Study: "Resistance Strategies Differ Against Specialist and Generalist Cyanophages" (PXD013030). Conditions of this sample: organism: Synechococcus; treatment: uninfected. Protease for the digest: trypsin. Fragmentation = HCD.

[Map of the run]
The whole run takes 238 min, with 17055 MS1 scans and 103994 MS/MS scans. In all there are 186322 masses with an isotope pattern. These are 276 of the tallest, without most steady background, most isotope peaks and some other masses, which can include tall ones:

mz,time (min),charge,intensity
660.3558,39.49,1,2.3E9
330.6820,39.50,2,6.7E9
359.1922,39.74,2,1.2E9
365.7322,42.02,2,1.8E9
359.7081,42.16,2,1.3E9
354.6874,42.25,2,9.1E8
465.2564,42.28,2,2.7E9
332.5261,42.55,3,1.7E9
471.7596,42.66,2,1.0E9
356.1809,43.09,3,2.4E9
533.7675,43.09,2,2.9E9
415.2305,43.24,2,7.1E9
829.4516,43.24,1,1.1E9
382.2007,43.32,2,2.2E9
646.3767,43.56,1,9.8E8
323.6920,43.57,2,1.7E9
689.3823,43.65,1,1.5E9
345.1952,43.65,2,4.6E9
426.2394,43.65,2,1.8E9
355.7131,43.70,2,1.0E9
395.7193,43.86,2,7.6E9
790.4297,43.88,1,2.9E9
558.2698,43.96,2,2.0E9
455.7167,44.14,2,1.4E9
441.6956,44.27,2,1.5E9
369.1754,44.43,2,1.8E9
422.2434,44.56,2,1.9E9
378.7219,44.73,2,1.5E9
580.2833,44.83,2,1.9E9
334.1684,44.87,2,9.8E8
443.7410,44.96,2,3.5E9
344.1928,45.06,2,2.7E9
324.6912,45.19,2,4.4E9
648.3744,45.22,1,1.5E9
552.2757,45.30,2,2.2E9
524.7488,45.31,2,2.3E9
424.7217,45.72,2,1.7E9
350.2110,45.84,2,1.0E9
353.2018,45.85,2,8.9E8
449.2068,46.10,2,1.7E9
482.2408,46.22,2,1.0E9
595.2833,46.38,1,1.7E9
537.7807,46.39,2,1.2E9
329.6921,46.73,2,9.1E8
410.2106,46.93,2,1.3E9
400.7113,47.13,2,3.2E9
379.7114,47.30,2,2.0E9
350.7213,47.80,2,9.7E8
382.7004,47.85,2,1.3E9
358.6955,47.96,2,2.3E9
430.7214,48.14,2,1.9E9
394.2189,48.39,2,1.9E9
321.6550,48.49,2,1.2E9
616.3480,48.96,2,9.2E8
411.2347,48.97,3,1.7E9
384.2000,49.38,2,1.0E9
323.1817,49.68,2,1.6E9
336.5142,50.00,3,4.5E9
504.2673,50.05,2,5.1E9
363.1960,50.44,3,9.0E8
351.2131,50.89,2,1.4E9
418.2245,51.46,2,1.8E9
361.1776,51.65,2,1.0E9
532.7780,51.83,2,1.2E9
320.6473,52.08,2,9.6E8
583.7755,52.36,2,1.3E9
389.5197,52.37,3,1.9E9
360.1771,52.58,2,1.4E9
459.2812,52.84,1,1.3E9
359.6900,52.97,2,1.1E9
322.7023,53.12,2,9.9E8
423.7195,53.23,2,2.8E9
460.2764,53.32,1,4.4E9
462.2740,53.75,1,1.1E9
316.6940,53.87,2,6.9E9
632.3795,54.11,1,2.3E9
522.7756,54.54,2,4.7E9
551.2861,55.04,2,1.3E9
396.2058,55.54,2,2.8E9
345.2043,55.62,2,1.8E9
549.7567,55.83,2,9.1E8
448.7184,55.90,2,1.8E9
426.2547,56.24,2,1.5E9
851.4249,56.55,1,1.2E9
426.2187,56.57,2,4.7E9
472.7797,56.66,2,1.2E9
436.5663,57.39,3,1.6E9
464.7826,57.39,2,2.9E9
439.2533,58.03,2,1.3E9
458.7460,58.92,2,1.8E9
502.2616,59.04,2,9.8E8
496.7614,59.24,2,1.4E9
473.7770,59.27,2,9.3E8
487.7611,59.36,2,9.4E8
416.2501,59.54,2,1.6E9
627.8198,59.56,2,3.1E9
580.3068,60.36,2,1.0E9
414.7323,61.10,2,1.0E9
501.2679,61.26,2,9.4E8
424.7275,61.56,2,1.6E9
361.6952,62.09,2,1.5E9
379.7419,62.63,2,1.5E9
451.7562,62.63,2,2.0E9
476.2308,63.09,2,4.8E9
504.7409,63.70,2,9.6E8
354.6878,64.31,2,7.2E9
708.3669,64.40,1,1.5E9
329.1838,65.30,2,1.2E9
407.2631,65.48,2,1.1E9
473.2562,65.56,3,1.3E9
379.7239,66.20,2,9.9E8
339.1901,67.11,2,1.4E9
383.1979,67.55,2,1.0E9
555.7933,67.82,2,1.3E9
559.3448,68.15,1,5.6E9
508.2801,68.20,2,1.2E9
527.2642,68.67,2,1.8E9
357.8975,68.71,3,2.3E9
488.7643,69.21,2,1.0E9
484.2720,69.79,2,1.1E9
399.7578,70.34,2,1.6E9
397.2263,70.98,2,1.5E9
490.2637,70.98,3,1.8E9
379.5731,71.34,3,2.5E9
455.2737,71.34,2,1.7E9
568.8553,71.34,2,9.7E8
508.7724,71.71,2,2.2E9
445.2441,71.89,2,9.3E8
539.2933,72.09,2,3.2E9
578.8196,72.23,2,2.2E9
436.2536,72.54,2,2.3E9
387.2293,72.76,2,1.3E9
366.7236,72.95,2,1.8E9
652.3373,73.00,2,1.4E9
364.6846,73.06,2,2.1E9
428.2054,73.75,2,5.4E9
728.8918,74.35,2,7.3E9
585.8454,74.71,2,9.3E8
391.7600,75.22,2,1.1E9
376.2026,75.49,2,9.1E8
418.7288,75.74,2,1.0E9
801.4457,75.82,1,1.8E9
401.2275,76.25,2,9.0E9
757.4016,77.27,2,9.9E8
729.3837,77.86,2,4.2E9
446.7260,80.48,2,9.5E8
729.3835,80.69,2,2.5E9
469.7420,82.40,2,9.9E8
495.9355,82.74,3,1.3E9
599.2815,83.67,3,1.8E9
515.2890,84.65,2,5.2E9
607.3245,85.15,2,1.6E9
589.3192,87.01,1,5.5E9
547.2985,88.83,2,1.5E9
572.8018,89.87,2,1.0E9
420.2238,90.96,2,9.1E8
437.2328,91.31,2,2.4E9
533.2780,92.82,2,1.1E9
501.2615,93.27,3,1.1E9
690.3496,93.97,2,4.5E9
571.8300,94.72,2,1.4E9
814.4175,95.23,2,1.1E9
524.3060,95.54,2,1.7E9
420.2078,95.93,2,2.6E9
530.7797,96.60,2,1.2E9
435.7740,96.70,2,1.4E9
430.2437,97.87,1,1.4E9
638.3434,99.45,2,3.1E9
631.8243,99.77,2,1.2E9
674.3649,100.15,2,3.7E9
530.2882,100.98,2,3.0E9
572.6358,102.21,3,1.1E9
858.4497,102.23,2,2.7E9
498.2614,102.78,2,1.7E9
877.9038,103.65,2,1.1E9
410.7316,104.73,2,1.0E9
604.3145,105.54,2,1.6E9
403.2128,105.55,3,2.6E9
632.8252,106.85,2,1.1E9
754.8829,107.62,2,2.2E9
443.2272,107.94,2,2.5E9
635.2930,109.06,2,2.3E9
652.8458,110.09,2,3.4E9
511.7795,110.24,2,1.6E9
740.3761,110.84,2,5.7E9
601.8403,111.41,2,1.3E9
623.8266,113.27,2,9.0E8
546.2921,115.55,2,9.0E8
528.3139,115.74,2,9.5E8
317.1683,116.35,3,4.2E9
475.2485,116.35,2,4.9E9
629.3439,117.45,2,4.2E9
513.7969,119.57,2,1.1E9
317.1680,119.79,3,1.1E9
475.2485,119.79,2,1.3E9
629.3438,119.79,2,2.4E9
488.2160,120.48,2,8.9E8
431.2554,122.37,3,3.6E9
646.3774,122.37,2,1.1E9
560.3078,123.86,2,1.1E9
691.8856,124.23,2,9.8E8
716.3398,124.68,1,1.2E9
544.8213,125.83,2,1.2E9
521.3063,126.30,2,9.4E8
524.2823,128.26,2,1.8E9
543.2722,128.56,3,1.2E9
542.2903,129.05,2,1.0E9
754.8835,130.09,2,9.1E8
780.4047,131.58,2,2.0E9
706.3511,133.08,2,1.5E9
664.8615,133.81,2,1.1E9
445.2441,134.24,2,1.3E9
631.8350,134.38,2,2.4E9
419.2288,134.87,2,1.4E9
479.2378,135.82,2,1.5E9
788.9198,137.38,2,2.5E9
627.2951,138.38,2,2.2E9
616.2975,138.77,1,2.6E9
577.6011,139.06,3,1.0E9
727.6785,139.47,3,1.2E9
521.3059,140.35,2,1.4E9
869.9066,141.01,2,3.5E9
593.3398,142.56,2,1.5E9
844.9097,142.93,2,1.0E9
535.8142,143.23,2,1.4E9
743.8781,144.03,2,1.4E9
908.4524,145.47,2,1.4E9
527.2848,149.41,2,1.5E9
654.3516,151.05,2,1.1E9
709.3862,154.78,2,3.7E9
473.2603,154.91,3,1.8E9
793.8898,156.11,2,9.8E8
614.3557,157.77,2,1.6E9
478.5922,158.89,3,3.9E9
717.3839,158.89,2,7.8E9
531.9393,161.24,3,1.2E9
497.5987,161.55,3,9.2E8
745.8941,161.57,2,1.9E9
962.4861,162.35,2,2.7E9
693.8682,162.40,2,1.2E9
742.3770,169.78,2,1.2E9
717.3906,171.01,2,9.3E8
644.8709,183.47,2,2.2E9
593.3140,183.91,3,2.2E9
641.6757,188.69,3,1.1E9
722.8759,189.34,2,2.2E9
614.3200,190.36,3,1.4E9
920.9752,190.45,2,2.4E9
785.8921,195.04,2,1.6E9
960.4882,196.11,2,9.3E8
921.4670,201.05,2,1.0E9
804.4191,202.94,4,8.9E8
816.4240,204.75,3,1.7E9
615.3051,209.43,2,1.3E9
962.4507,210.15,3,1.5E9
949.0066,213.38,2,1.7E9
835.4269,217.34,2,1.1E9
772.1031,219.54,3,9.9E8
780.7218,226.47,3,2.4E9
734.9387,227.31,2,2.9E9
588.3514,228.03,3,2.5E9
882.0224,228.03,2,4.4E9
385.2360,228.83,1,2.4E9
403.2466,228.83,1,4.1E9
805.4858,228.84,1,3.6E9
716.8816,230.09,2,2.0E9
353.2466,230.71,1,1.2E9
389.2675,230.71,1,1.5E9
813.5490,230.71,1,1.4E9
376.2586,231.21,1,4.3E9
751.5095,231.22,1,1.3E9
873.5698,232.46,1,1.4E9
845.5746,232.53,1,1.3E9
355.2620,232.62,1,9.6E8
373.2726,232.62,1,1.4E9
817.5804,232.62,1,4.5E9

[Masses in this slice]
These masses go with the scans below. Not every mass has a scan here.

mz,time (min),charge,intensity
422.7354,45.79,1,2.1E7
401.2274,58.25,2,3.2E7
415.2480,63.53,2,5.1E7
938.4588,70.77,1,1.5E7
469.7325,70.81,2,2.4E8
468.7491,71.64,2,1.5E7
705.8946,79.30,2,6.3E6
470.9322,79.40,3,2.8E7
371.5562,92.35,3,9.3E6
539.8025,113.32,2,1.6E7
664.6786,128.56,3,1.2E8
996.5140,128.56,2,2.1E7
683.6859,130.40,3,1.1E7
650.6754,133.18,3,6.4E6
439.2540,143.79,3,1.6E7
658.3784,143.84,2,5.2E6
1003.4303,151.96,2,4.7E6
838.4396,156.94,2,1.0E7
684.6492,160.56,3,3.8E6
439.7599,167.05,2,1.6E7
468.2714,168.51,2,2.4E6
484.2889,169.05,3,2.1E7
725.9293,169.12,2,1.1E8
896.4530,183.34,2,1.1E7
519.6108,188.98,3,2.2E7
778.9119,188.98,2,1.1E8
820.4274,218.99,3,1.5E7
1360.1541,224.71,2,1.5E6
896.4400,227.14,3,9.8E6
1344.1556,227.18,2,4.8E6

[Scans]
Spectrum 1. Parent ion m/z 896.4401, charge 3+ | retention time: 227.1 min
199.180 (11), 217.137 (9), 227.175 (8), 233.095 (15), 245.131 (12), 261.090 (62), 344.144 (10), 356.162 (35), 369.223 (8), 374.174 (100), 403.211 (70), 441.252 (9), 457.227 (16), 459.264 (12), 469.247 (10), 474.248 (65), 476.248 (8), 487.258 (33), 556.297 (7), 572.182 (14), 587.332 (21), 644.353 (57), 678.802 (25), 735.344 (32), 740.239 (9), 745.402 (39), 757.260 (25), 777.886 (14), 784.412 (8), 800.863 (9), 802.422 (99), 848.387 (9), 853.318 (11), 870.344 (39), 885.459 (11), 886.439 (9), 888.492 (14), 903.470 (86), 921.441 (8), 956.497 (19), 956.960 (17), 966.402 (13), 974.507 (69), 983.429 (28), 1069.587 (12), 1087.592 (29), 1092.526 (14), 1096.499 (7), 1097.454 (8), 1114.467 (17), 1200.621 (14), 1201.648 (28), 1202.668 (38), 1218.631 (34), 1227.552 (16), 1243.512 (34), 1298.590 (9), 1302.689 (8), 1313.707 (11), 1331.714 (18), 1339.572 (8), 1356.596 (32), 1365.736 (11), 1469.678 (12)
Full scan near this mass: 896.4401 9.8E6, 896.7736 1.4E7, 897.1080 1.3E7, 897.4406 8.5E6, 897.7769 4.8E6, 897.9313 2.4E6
Fragment annotation: b3 374.174, y8 802.422, y9 903.470, y3 403.211, y10 974.507, y4 474.248, b2 261.090, y6 644.353, y7 745.402, b3-H2O 356.162, b11 1243.512, y12 1218.631, b4 487.258, b12 1356.596, y11 1087.592, y5 587.332, y10-H2O 956.497, y13 1331.714, a2 233.095, y21-NH3^2+ 1092.526, y12-H2O 1200.621, internal PDDED 572.182, a4 459.264, internal ML 245.131, b13 1469.678, y11-H2O 1069.587, internal LL-CO 199.180, y13-H2O 1313.707, y9-H2O 885.459, b4-H2O 469.247, internal ML-CO 217.137, y9-NH3 886.439, y8-H2O 784.412, b12-NH3 1339.572, internal LL 227.175
Putative peptide: EMLLPDDEDANIIMLATGTGIAPMR (very high)

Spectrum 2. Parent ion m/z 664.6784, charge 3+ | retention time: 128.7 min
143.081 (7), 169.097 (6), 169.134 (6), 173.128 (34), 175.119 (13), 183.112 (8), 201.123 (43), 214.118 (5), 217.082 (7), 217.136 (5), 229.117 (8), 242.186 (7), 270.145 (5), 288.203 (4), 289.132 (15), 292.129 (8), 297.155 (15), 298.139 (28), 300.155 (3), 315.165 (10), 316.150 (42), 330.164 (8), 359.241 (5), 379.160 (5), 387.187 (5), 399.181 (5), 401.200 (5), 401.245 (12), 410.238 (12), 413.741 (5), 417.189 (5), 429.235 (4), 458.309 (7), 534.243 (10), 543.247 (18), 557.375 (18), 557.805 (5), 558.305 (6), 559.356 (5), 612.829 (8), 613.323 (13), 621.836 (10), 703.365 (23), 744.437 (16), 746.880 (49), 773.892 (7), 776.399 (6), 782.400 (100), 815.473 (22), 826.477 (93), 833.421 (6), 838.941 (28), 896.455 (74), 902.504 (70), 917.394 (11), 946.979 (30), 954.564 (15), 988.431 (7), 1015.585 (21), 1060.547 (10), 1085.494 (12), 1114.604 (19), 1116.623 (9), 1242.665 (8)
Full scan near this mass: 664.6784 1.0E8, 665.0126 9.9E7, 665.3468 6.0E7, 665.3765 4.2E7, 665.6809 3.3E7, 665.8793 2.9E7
Fragment annotation: y14^2+ 782.400, y8 826.477, y16^2+ 896.455, y13^2+ 746.880, b2 201.123, b3 316.150, a2 173.128, y17^2+ 946.979, y15^2+ 838.941, b3-H2O 298.139, y12^2+ 703.365, y10 1114.604, y5 557.375, internal C(cam)K 289.132, y9 954.564, y11-NH3^2+ 613.323, y1 175.119, y11^2+ 621.836, internal TDI 330.164, y11 1242.665, b2-H2O 183.112, internal DI 229.117, internal YQ 292.129, y11-H2O^2+ 612.829, y14-NH3^2+ 773.892, y4 458.309, internal TD 217.082, y10^2+ iso1 558.305, y3 359.241, internal TDIA 401.200, y8^2+ 413.741, internal QC(cam)K 417.189, internal SYQ 379.160, internal DIAS 387.187, y10^2+ 557.805, b4 429.235, y2 288.203, internal DIA 300.155
Putative peptide: VTDIASYQC(cam)KPGDVVAIR (very high)
Probable second peptide in the scan: AAATISANASAIIR, charge 2, m/z 665.38; its peaks: b2 143.081, b3 214.118, b4 315.165, y5 559.356, y7 744.437, y8 815.473, y9 902.504, y10 1015.585

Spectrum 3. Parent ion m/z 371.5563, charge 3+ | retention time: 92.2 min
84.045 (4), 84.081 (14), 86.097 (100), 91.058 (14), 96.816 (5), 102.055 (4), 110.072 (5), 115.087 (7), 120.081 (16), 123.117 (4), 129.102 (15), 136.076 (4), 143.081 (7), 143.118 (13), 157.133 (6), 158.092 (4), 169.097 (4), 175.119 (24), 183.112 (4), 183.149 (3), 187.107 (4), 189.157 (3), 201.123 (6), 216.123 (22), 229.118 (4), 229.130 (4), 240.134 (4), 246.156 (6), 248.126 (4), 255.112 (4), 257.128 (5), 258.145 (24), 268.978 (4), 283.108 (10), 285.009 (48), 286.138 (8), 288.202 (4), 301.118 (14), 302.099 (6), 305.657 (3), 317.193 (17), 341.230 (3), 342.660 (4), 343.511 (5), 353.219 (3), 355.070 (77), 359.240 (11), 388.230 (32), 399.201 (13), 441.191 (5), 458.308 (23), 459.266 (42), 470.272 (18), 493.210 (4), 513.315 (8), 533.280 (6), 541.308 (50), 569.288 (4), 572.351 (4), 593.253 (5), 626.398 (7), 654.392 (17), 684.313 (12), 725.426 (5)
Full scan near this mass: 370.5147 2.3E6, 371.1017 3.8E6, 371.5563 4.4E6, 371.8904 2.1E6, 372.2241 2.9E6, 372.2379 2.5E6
Fragment annotation: Imm-L/I 86.097, b5 541.308, y5 459.266, y4 388.230, y1 175.119, b4 470.272, y3 317.193, b6 654.392, a5 513.315, a6 626.398, y2 246.156, b7 725.426, y1-NH3 158.092, Imm-E 102.055, y6 572.351, Imm-E-H2O 84.045, y2-NH3 229.130, b3 341.230
Putative peptide: RALEALAAAAR (very high)

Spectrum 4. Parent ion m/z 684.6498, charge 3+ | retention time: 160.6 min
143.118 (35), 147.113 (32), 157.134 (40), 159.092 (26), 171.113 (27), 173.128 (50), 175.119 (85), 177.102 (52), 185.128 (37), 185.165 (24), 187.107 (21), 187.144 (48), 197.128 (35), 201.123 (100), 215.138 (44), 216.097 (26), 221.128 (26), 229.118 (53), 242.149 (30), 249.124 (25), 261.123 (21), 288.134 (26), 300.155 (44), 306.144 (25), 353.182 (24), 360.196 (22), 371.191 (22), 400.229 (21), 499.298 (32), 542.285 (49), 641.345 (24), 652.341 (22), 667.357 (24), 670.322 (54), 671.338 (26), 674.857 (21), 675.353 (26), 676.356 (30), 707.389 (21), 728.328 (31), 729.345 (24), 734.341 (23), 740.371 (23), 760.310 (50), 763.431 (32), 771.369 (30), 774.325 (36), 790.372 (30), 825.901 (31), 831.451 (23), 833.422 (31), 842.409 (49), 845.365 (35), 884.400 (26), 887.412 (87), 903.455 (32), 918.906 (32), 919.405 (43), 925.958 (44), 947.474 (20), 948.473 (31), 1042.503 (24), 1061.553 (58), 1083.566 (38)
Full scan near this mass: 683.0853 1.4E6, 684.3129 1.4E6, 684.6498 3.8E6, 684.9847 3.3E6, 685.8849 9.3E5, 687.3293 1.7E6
Fragment annotation: y1 175.119, y13^2+ 760.310, a2 187.144, b2 215.138, y16^2+ iso1 919.405, y15^2+ 845.365, b2-H2O 197.128, y16^2+ 918.906, Imm-W 159.092, y3 360.196
Putative peptide: ITFGLTTDWGEAHM(ox)DQGR isolated at M+1 (low)

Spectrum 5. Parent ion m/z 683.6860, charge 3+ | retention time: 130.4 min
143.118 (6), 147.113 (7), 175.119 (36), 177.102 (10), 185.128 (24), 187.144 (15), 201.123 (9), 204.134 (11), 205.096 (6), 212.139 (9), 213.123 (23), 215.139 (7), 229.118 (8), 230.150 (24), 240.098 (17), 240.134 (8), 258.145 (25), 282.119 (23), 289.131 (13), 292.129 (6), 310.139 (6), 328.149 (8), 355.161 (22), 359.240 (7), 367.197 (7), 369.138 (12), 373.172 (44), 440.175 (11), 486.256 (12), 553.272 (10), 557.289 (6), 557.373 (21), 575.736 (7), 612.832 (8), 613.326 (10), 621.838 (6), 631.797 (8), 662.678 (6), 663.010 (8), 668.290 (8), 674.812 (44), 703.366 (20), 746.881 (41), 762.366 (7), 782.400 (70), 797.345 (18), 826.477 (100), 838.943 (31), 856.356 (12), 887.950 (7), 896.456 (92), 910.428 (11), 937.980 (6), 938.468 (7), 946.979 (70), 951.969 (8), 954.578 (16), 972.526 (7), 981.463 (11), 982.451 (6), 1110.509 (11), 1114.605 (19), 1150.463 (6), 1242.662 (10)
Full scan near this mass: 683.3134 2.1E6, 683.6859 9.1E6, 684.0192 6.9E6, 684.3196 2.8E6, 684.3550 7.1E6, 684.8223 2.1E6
Compared with scan 2, the neutral mass is about 57.02 Da heavier. Shared peaks include that scan's y11, y11^2+, y12^2+, y13^2+, y14^2+, y15^2+, y16^2+ and y17^2+. Moved by the same mass: scan 2's b2 to 258.145, b3 to 373.172, b4 to 486.256.
Fragment annotation: y8 826.477, y16^2+ 896.456, y17^2+ 946.979, y14^2+ 782.400, b3 373.172, y13^2+ 746.881, y1 175.119, y15^2+ 838.943, b2 258.145, a2 230.150, internal IA 185.128, b3-H2O 355.161, y5 557.373, y12^2+ 703.366, y10 1114.605, y9 954.578, internal C(cam)K 289.131, b4 486.256, y11-NH3^2+ 613.326, y11 1242.662, internal DI-CO 201.123, b2-H2O 240.134, y11-H2O^2+ 612.832, internal DI 229.118, y17-NH3^2+ 938.468, y16-NH3^2+ 887.950, y3 359.240, b5 557.289, y11^2+ 621.838, internal YQ 292.129
Putative peptide: (cam)-VTDIASYQC(cam)KPGDVVAIR (high)

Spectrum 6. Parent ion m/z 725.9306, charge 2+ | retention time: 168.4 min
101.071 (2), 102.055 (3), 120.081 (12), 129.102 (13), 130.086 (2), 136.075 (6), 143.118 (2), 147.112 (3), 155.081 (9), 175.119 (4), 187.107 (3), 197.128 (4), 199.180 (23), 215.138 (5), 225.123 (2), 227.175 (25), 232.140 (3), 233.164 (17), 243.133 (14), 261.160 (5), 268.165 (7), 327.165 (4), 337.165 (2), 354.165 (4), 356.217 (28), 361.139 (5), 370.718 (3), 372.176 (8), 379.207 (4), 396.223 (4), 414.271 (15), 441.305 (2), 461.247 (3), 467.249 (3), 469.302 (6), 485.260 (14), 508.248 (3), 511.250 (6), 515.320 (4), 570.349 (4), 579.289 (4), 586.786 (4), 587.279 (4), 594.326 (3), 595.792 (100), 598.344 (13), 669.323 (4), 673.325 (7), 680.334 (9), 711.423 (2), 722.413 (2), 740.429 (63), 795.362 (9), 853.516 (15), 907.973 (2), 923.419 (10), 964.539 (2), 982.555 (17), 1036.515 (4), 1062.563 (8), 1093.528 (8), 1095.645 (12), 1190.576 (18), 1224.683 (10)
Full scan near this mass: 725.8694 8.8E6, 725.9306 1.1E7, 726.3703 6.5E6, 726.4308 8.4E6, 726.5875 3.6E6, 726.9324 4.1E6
Fragment annotation: y7 740.429, b3 356.217, b2 227.175, a2 199.180, y9 982.555, y4 414.271, y8 853.516, internal LEIE 485.260, b5 598.344, y1-H2O 129.102, y10 1095.645, y11 1224.683, internal EIE 372.176, internal PAV 268.165, b4 469.302, internal PQT 327.165, y5 515.320, internal EIE-H2O 354.165, a5 570.349, internal PQTPAV 594.326, y7^2+ 370.718, Imm-E 102.055, y1 147.112, a4 441.305, b6 711.423, Imm-Q 101.071, y7-H2O 722.413, y1-NH3 130.086, y9-H2O 964.539
Putative peptide: ILEIEIPQTPAVK (very high)
Probable second peptide in the scan: LFPGLQDTAEFGR, charge 2, m/z 725.87; its peaks: y1 175.119, y2 232.140, b2 261.160, y3 379.207, y4 508.248, y5 579.289, y6 680.334, y7 795.362, y8 923.419, y10 1093.528, y11 1190.576

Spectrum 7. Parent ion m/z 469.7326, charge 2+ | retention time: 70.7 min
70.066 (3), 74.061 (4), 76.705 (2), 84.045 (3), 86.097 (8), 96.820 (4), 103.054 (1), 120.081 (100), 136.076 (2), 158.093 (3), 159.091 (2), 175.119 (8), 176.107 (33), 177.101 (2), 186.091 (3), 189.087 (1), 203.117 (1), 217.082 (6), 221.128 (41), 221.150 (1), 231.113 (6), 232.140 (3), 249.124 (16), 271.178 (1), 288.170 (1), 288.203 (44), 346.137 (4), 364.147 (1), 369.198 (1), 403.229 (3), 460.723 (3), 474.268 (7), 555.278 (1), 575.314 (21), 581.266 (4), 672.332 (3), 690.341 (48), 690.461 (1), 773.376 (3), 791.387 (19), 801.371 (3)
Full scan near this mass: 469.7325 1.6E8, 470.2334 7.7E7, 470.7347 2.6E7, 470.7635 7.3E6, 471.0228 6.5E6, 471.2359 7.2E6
Fragment annotation: Imm-F 120.081, y6 690.341, y2 288.203, a2 221.128, y5 575.314, y7 791.387, b2 249.124, Imm-L/I 86.097, y1 175.119, y4 474.268, internal TD 217.082, b2-H2O 231.113, b3-H2O 346.137, Imm-T 74.061, y3 403.229, y7-H2O 773.376, y1-NH3 158.093, parent-H2O^2+ 460.723, y6-H2O 672.332, internal TD-CO 189.087, y2-NH3 271.178, b3 364.147
Putative peptide: FTDTADLR (very high)

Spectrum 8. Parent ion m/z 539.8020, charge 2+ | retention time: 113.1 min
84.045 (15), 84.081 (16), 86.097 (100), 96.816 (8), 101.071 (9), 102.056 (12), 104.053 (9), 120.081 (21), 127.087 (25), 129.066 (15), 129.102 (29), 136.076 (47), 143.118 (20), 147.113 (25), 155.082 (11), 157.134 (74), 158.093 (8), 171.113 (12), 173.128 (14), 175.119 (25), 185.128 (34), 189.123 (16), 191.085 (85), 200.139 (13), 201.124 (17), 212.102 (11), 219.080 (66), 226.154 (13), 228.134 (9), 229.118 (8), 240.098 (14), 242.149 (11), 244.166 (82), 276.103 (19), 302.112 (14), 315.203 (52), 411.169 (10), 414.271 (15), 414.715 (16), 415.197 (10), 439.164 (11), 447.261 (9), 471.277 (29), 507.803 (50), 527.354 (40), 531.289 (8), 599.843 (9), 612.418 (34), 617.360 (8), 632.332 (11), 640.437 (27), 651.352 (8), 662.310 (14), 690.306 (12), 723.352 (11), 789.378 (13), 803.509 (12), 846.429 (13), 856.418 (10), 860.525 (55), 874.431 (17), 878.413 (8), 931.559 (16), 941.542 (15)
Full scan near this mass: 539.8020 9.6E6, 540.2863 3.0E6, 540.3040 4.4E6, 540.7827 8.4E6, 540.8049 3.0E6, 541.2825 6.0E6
Fragment annotation: Imm-L/I 86.097, a2 191.085, y2 244.166, b2 219.080, y8 860.525, y3 315.203, parent-CH4SO^2+ 507.803, Imm-Y 136.076, y5 527.354, y1-H2O 129.102, y6 640.437, y1 147.113, internal VA-CO 143.118, b3 276.103, Imm-K-NH3 84.081, y9 931.559, internal AG 129.066, y4 414.271, y2-H2O 226.154, internal VA 171.113, y7 803.509, b2-CH4SO 155.082, b3-CH4SO 212.102, b4 439.164, a4 411.169, internal AG-CO 101.071, Imm-M 104.053, internal GYIL 447.261, parent-NH3^2+ 531.289
Putative peptide: M(ox)AGYILVAPK (very high)

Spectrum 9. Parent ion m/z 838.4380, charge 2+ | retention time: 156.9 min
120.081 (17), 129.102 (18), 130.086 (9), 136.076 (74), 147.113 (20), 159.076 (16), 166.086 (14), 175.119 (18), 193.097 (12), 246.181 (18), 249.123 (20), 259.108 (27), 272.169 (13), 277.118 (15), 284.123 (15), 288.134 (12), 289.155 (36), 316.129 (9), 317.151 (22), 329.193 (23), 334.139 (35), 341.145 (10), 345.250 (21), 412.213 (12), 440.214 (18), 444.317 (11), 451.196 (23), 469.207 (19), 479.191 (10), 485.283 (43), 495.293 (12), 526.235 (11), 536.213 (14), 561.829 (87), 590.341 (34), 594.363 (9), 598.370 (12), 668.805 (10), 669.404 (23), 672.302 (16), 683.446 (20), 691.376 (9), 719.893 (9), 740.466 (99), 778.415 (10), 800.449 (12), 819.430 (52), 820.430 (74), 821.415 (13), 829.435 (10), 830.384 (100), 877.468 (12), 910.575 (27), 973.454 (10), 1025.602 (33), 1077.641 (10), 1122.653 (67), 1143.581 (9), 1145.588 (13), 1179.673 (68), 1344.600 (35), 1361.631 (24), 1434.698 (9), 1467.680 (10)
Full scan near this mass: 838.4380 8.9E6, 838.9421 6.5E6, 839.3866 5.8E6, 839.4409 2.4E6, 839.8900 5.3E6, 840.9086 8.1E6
Fragment annotation: y8 740.466, y12^2+ 561.829, Imm-Y 136.076, y13 1179.673, y12 1122.653, b3 334.139, y13^2+ 590.341, y11 1025.602, y10 910.575, b2-H2O 259.108, y3 345.250, y7 683.446, y1 147.113, a2 249.123, y2 246.181, internal PN(deam)AVG 440.214, y1-H2O 129.102, Imm-F 120.081, internal PN(deam)A 284.123, b2 277.118, b5-H2O 536.213, y4 444.317, parent-H2O^2+ 829.435, b4-H2O 479.191, internal GPN(deam)A 341.145, y1-NH3 130.086, b3-H2O 316.129
Putative peptide: EFGYGPN(deam)AVGPAAVVVK (very high)

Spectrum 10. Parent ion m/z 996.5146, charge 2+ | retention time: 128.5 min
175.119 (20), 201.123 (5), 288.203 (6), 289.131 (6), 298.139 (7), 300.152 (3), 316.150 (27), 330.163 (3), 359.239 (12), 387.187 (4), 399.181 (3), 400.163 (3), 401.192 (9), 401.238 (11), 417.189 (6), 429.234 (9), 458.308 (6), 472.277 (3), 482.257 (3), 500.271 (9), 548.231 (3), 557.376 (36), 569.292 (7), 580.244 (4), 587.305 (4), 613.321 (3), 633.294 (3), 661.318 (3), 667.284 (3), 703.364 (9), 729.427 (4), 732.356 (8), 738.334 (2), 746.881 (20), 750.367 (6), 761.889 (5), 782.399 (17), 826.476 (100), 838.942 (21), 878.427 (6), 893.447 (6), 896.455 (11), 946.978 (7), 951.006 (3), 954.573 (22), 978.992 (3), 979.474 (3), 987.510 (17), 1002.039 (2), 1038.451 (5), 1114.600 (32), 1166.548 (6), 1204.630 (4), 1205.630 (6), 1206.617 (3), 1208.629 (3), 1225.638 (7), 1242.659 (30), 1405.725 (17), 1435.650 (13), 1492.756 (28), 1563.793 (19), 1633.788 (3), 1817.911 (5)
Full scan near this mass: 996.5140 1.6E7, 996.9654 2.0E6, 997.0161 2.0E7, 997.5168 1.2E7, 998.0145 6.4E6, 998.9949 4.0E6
The same neutral mass as scan 2, at another charge and at about the same time. Recurring here: scan 2's y10, y11, y12^2+, y13^2+, y14^2+, y15^2+, y16^2+ and y17^2+.
Fragment annotation: y8 826.476, y5 557.376, y10 1114.600, y11 1242.659, y13 1492.756, b3 316.150, y9 954.573, y15^2+ 838.942, y1 175.119, y13^2+ 746.881, y14 1563.793, parent-H2O^2+ 987.510, y12 1405.725, y14^2+ 782.399, b13 1435.650, y3 359.239, y16^2+ 896.455, a4 401.238, b4 429.234, b5 500.271, y12^2+ 703.364, b7-H2O 732.356, y17^2+ 946.978, b3-H2O 298.139, y11-NH3 1225.638, b6-H2O 569.292, b8 878.427, y4 458.308, internal QC(cam)K 417.189, internal C(cam)K 289.131, b7 750.367, b10 1166.548, y2 288.203, b2 201.123, b9 1038.451, b17 1817.911, internal DIAS 387.187, b6 587.305, y7 729.427, a5 472.277, b15 1633.788, internal TDI 330.163, internal DIA 300.152, y11-NH3^2+ 613.321, b5-H2O 482.257
Putative peptide: VTDIASYQC(cam)KPGDVVAIR (very high)

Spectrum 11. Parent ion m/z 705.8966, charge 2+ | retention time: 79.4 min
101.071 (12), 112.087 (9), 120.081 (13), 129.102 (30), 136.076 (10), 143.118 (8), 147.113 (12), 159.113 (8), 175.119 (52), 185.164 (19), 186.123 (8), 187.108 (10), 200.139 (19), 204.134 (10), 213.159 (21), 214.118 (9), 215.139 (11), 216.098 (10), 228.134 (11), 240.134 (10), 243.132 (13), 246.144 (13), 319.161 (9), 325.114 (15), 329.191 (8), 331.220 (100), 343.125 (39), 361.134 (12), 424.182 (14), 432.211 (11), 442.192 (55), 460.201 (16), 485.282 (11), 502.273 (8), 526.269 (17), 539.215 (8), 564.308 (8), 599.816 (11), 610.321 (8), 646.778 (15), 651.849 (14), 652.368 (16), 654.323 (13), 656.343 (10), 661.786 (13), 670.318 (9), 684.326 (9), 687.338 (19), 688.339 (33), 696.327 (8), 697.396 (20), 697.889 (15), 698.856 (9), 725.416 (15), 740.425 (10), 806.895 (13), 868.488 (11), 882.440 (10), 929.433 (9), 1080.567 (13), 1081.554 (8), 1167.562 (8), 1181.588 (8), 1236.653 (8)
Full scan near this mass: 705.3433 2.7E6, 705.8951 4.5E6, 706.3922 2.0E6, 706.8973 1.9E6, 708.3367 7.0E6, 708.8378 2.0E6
Fragment annotation: y2 331.220, y1 175.119, b2 213.159, a2 185.164, y4-NH3 526.269, y5-NH3 654.323, b11 1080.567, Imm-Q 101.071, b9 868.488, y11^2+ 599.816, b8 740.425, Imm-R-NH3 112.087, b7-NH3 610.321, y11-NH3 1181.588
Putative peptide: VLASAANLQPDRR (very high)

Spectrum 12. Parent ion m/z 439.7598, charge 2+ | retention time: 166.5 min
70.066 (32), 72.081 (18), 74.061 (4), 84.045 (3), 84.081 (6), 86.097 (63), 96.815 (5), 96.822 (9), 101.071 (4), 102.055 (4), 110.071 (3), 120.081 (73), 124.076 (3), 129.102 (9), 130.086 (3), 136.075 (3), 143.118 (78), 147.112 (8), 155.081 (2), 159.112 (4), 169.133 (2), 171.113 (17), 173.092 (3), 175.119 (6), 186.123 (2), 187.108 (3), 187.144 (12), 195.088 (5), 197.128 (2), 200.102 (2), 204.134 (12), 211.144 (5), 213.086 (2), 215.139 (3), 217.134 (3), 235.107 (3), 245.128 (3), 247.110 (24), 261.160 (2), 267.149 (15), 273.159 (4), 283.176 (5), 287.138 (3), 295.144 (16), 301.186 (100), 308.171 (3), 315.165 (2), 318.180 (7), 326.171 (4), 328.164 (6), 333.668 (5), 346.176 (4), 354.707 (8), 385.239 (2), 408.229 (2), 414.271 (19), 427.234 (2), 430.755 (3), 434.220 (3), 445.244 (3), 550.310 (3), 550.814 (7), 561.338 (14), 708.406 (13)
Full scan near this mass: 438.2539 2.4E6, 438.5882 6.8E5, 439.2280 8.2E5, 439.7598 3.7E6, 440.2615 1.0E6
Fragment annotation: y3 301.186, a2 143.118, Imm-F 120.081, Imm-L/I 86.097, Imm-P 70.066, y4 414.271, b2 171.113, internal FF 295.144, internal FF-CO 267.149, y5 561.338, y6 708.406, y2 204.134, y1-H2O 129.102, y1 147.112, y6^2+ 354.707, b3 318.180, Imm-K-NH3 84.081, internal IP 211.144, y3-H2O 283.176, y1-NH3 130.086, parent-H2O^2+ 430.755, y2-NH3 187.108, internal LF 261.160, y2-H2O 186.123, internal PG 155.081, internal LFF 408.229
Putative peptide: GLFFIPGK (very high)

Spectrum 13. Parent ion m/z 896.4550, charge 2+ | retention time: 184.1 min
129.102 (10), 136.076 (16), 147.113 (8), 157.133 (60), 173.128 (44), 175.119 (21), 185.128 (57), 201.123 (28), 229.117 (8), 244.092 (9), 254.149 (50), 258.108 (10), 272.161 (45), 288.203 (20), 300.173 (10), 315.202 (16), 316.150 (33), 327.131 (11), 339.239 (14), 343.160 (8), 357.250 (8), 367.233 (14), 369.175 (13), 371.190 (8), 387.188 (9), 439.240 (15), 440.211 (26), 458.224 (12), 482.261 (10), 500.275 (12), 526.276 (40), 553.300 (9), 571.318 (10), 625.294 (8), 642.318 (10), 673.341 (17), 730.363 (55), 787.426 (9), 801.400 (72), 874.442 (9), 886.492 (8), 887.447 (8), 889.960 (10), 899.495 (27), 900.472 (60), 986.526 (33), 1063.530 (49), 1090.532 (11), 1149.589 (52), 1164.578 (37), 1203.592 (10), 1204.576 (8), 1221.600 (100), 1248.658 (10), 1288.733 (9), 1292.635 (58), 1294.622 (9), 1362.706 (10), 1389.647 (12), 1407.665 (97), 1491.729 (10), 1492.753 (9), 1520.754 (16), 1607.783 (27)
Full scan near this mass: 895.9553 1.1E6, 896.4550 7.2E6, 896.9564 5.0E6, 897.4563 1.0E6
Fragment annotation: y10 1149.589, y9 986.526, y8 899.495, y1 175.119, y2 288.203, y12-NH3^2+ 673.341, Imm-Y 136.076, b5 642.318, y11 1248.658, b2 300.173, y12 1362.706, parent-NH3^2+ 887.447, b5-NH3 625.294
Putative peptide: WLENVYSPNLATDLR isolated at M+1 (very high)

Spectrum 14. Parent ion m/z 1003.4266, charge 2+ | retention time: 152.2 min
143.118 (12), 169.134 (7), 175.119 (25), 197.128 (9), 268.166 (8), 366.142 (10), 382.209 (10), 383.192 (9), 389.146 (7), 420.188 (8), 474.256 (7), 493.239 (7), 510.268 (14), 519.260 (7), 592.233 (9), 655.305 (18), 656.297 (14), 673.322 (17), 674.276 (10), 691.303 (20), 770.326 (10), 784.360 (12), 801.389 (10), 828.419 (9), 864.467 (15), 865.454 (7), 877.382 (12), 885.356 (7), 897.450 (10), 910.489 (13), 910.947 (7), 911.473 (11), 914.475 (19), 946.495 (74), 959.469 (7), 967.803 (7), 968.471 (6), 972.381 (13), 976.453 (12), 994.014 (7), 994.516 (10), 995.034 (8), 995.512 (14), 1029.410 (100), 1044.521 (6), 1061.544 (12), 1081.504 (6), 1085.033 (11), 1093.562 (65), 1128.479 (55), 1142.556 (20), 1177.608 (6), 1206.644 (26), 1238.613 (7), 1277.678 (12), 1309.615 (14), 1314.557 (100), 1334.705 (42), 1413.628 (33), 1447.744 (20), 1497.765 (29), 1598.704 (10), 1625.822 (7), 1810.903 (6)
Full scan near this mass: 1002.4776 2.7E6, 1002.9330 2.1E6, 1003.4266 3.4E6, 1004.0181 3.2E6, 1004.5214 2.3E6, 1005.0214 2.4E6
Fragment annotation: nothing assigned
Putative peptide: unidentified

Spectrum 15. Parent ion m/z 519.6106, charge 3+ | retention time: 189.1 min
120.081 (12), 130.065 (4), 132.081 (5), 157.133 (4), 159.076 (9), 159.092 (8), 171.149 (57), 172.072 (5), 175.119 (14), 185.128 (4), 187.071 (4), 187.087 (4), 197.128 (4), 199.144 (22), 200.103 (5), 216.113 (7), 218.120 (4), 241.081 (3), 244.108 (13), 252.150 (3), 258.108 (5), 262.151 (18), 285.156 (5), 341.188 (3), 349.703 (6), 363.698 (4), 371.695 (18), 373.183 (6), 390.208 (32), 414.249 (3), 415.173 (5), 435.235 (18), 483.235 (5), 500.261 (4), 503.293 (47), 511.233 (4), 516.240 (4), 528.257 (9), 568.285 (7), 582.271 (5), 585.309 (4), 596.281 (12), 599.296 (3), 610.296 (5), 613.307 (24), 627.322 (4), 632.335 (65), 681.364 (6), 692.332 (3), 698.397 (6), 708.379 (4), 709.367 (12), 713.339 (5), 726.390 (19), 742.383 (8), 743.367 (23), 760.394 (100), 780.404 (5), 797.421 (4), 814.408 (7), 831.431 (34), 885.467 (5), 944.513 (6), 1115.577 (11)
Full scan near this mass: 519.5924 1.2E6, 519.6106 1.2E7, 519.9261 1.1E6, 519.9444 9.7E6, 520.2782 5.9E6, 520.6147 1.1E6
Fragment annotation: y6 760.394, y5 632.335, a2 171.149, y4 503.293, y7 831.431, y3 390.208, b6 613.307, y6-NH3 743.367, b2 199.144, b7 726.390, y2 262.151, y6-H2O^2+ 371.695, y1 175.119, internal GW 244.108, b7-NH3 709.367, b6-NH3 596.281, y10 1115.577, Imm-W 159.092, y6-H2O 742.383, internal GW-CO 216.113, y7-NH3 814.408, a7 698.397, y3-NH3 373.183, y8 944.513, internal GNL 285.156, internal GN 172.072, internal AQ 200.103, internal GWGN 415.173, internal QE 258.108, b8-NH3 780.404, internal LA 185.128, internal LA-CO 157.133, b7-H2O 708.379, y4^2+ 252.150
Putative peptide: VVGWGNLAQELQSR (very high)

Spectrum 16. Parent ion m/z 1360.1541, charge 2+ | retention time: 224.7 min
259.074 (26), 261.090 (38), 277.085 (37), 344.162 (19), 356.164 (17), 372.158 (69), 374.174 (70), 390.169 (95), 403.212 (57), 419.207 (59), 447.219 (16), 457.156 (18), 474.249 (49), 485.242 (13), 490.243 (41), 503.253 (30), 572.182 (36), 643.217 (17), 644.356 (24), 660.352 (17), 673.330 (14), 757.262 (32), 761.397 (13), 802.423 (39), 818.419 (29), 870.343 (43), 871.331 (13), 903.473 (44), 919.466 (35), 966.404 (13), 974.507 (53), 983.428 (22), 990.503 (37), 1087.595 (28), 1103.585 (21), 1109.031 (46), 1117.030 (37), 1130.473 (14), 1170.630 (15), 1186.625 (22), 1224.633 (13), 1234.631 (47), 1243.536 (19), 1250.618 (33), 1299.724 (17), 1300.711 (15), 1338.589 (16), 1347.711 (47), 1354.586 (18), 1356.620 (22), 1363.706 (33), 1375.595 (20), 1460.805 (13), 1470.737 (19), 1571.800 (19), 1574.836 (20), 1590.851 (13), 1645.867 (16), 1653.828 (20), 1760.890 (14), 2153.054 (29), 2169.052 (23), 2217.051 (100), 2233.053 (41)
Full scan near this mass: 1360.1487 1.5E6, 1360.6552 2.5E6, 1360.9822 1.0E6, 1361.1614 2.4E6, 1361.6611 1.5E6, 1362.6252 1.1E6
Fragment annotation: y21 2217.051, b3 390.169, b3-H2O 372.158, y3 419.207, y12 1234.631, y13 1347.711, y21^2+ 1109.031, y4 490.243, y10 990.503, b2 277.085, internal PDDED 572.182, y9 919.466, b4 503.253, y8 818.419, y21-CH4SO 2153.054, b2-H2O 259.074, y11 1103.585, y15 1574.836, internal PDDE 457.156, b12-H2O 1354.586, internal PDDEDA 643.217, y6 660.352, y16 1645.867, y12-CH4SO 1170.630, y17 1760.890, b4-H2O 485.242, y14 1460.805, y7 761.397
Putative peptide: EM(ox)LLPDDEDANIIMLATGTGIAPM(ox)R (moderate); alternatively EM(ox)LLPDDEDANIIM(ox)LATGTGIAPMR (very low)
The site of the modification is ambiguous.

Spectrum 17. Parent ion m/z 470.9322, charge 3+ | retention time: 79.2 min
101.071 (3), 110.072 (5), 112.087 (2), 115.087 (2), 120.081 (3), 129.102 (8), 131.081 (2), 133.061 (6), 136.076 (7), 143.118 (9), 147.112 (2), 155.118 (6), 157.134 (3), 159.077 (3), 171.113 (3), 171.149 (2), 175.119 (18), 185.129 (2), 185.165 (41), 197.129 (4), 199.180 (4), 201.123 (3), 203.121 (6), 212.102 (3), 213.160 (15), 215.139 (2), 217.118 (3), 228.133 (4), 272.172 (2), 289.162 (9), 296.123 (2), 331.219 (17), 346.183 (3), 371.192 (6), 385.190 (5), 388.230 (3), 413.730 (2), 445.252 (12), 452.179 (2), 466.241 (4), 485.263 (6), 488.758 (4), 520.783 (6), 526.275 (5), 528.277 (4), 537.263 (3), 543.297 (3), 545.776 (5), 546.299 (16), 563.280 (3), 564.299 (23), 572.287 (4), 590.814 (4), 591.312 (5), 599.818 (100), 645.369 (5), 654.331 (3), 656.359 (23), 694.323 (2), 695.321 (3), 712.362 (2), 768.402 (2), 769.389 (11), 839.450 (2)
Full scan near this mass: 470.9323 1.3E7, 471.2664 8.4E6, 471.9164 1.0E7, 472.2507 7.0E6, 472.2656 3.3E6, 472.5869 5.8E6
Same neutral mass as scan 11, in a different charge state and at about the same time. Shared peaks include scan 11's b2, y1, y2 and y11^2+.
Fragment annotation: y11^2+ 599.818, a2 185.165, y12^2+ 656.359, y10^2+ 564.299, y1 175.119, y2 331.219, b2 213.160, y9^2+ 520.783, y8^2+ 485.263, y11-H2O^2+ iso1 591.312, y4-NH3 526.275, y11-H2O^2+ 590.814, internal NL 228.133, internal LA-CO 157.134, internal AS 159.077, y5-NH3 654.331, y4 543.297, Imm-Q 101.071, internal LA 185.129, Imm-R-NH3 112.087, internal AS-CO 131.081
Putative peptide: VLASAANLQPDRR (very high)

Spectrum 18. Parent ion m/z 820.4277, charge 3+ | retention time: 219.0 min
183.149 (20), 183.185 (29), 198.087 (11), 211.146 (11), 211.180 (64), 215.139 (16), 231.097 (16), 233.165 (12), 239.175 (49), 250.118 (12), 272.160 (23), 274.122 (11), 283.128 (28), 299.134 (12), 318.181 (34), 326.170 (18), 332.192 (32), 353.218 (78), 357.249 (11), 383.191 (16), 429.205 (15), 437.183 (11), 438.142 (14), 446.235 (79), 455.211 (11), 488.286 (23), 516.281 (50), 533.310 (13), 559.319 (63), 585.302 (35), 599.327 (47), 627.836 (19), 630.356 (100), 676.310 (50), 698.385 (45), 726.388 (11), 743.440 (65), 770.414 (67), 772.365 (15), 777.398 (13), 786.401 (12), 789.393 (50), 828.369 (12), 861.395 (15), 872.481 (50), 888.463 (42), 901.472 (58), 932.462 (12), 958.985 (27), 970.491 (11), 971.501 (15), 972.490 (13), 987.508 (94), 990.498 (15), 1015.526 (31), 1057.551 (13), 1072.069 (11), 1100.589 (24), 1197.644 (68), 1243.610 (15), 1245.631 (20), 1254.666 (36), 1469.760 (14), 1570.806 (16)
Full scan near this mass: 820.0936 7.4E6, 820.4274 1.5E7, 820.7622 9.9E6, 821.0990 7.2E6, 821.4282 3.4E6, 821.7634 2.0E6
Fragment annotation: b10-NH3 971.501, y14 1469.760, b10-H2O 970.491, y14-H2O^2+ 726.388
Putative peptide: YN(deam)GLIAQLGGAPTPAIGWALGMER isolated at M+2 (very low)

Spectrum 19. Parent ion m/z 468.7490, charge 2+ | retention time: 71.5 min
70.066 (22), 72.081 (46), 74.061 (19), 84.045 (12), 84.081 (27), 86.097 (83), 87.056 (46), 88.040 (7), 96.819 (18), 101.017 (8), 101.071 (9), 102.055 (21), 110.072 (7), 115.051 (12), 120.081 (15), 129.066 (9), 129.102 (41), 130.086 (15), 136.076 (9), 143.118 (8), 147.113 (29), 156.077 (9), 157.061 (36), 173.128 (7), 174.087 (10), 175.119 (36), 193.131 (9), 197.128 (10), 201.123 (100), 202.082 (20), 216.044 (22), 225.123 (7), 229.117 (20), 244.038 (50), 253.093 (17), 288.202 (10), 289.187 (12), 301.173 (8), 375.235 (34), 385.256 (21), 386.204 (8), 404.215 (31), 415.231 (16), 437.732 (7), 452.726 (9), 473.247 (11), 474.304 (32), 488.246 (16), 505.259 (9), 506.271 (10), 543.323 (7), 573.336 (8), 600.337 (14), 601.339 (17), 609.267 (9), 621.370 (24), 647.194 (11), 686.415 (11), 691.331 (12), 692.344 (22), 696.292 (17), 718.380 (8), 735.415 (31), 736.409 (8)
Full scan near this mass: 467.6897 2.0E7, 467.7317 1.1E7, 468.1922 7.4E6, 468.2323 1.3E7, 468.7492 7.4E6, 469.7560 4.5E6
Fragment annotation: a1 87.056, Imm-V 72.081, y1 175.119, y3 375.235, y4 474.304, y6 735.415, y5 621.370, b2 202.082, Imm-T 74.061, Imm-F 120.081, b1 115.051, a2 174.087
Putative peptide: (cam)-GSNFVTVR (moderate)

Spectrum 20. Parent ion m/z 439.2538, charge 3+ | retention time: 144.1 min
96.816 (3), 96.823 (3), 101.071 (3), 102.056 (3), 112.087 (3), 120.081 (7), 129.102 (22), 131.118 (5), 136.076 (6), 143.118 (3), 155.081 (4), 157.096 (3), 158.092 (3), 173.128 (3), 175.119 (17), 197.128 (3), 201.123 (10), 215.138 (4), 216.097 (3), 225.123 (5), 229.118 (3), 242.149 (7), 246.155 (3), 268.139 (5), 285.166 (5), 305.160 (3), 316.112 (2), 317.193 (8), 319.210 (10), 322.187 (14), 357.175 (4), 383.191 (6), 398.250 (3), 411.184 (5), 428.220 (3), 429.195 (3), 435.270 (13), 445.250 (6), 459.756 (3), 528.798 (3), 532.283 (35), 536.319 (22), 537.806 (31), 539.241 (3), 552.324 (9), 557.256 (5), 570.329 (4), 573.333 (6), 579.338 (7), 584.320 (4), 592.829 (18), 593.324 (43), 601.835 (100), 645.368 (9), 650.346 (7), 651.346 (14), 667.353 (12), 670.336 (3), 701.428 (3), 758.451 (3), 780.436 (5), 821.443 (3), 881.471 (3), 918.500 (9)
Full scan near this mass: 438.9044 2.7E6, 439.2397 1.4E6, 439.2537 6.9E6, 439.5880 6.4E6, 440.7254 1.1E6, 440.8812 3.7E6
Fragment annotation: y10^2+ 601.835, y10-NH3^2+ 593.324, y9^2+ 537.806, y4 536.319, y10-H2O^2+ 592.829, y1 175.119, y5 651.346, y2 322.187, y3 435.270, internal LD-CO 201.123, b5 552.324, y8 918.500, Imm-F 120.081, b2 242.149, internal PGLD 383.191, internal QR 285.166, b2-NH3 225.123, b7 780.436, internal PG 155.081, internal TL 215.138, Imm-Q 101.071, internal LD 229.118, y2-NH3 305.160, y1-NH3 158.092, b3 398.250, y9-H2O^2+ 528.798, y8^2+ 459.756, internal TL-H2O 197.128, Imm-R-NH3 112.087, y7 821.443
Putative peptide: IQRPGLDTLFR (very high)
Probable second peptide in the scan: EADLQLLSQAAR, charge 3, m/z 438.91; its peaks: y2 246.155, b3 316.112, y3 317.193, b4 429.195, y4 445.250, y5 532.283, b5 557.256, y6 645.368, b6 670.336, y7 758.451

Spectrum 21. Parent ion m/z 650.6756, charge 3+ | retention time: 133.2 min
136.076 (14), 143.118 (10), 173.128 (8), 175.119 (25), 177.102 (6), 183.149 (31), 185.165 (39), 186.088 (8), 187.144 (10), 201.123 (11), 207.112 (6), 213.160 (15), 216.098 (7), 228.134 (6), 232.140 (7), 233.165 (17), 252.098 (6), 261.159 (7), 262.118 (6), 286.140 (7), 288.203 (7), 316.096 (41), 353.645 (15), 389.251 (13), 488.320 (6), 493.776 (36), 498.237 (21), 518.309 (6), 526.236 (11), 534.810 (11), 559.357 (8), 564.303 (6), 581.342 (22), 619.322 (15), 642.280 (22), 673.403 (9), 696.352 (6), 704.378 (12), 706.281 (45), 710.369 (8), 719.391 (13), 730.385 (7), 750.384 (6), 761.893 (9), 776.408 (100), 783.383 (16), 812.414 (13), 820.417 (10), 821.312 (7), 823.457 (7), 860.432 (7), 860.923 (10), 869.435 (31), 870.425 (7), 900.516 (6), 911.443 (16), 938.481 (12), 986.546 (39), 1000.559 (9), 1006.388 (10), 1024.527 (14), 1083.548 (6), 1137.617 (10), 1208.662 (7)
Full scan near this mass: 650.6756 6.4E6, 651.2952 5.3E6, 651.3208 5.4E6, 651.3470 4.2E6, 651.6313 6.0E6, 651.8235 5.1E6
Fragment annotation: a2 185.165, y15^2+ 869.435, y1 175.119, y7 911.443, y6 783.383, b2 213.160, y8 1024.527, y14^2+ 812.414, y12^2+ 704.378, y9 1137.617, y15-NH3^2+ 860.923, y13^2+ 761.893, y10 1208.662, y15-H2O^2+ 860.432, y5 696.352
Putative peptide: VLNTDAQALIQSQAQH(cam)R (moderate)

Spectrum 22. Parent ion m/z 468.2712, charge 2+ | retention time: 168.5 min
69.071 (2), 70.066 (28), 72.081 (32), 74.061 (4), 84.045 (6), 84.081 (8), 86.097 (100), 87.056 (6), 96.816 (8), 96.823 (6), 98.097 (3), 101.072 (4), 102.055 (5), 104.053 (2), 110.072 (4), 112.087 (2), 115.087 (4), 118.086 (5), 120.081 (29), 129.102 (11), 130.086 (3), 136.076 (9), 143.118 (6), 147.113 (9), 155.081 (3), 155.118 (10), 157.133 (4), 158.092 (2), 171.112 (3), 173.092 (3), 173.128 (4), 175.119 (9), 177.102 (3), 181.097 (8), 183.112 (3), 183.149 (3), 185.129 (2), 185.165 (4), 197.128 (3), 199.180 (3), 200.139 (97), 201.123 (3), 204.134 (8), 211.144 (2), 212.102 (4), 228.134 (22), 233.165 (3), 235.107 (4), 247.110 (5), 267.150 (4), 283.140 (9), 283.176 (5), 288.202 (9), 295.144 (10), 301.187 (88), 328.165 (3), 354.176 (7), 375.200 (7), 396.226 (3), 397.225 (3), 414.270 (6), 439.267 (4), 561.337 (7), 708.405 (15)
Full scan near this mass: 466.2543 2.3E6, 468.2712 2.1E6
Compared with scan 12, this peptide measures about 57.02 Da heavier. Recurring here: scan 12's y1, y2, y3, y4, y5 and y6. Shifted by that mass: that scan's b2 to 228.134, b3 to 375.200.
Fragment annotation: Imm-L/I 86.097, a2 200.139, y3 301.187, Imm-F 120.081, Imm-P 70.066, b2 228.134, y6 708.405, y1-H2O 129.102, internal FF 295.144, y1 147.113, y2 204.134, Imm-K-NH3 84.081, b3 375.200, y5 561.337, y4 414.270, a1 87.056, y3-H2O 283.176, internal FF-CO 267.150, internal IP-CO 183.149, y1-NH3 130.086, internal PG 155.081, internal IP 211.144
Putative peptide: (cam)-GLFFIPGK (moderate)

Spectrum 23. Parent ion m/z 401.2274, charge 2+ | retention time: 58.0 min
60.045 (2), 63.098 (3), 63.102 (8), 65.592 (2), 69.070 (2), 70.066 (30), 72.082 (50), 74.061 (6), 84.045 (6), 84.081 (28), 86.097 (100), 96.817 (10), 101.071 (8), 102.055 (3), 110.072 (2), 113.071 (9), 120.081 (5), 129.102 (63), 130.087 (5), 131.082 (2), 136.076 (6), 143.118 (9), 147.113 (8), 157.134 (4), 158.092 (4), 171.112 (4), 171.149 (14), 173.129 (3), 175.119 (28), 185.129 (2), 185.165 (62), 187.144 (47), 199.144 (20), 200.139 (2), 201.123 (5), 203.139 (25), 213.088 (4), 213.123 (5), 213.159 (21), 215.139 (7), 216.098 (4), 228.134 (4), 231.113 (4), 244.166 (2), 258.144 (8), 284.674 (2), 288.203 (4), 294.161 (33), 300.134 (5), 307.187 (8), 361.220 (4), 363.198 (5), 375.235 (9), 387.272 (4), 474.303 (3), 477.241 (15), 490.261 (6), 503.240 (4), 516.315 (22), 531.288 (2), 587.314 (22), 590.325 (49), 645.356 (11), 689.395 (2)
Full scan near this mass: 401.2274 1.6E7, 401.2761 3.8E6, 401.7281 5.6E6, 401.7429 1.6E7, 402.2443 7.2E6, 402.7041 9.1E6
Fragment annotation: Imm-L/I 86.097, Imm-V 72.082, a2 187.144, y5^2+ 294.161, Imm-P 70.066, y1 175.119, y5 587.314, y3 375.235, b2 215.139, y4 490.261, a1 74.061, y1-NH3 158.092
Putative peptide: TIPDTVR (high)

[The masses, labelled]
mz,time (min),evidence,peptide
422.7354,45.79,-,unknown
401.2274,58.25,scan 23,TIPDTVR
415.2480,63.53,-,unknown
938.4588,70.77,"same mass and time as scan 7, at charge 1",FTDTADLR
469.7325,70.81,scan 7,FTDTADLR
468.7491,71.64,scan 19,(cam)-GSNFVTVR (uncertain)
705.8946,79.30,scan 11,VLASAANLQPDRR
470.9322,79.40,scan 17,VLASAANLQPDRR
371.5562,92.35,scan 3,RALEALAAAAR
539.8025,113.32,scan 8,M(ox)AGYILVAPK
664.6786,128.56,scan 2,VTDIASYQC(cam)KPGDVVAIR
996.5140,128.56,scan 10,VTDIASYQC(cam)KPGDVVAIR
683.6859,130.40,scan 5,(cam)-VTDIASYQC(cam)KPGDVVAIR
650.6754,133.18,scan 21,VLNTDAQALIQSQAQH(cam)R (uncertain)
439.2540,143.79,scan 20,IQRPGLDTLFR
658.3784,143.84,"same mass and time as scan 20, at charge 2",IQRPGLDTLFR
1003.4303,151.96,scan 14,unknown
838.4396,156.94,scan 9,EFGYGPN(deam)AVGPAAVVVK
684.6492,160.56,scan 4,ITFGLTTDWGEAHM(ox)DQGR isolated at M+1 (uncertain)
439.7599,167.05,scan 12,GLFFIPGK
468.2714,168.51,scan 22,(cam)-GLFFIPGK (uncertain)
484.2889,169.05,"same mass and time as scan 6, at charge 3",ILEIEIPQTPAVK
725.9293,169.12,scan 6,ILEIEIPQTPAVK
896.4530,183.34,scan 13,WLENVYSPNLATDLR isolated at M+1
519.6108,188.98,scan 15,VVGWGNLAQELQSR
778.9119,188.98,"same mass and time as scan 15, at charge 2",VVGWGNLAQELQSR
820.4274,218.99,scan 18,YN(deam)GLIAQLGGAPTPAIGWALGMER isolated at M+2 (only a guess)
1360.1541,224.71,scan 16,EM(ox)LLPDDEDANIIMLATGTGIAPM(ox)R (site uncertain)
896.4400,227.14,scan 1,EMLLPDDEDANIIMLATGTGIAPMR
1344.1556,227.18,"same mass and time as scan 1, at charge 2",EMLLPDDEDANIIMLATGTGIAPMR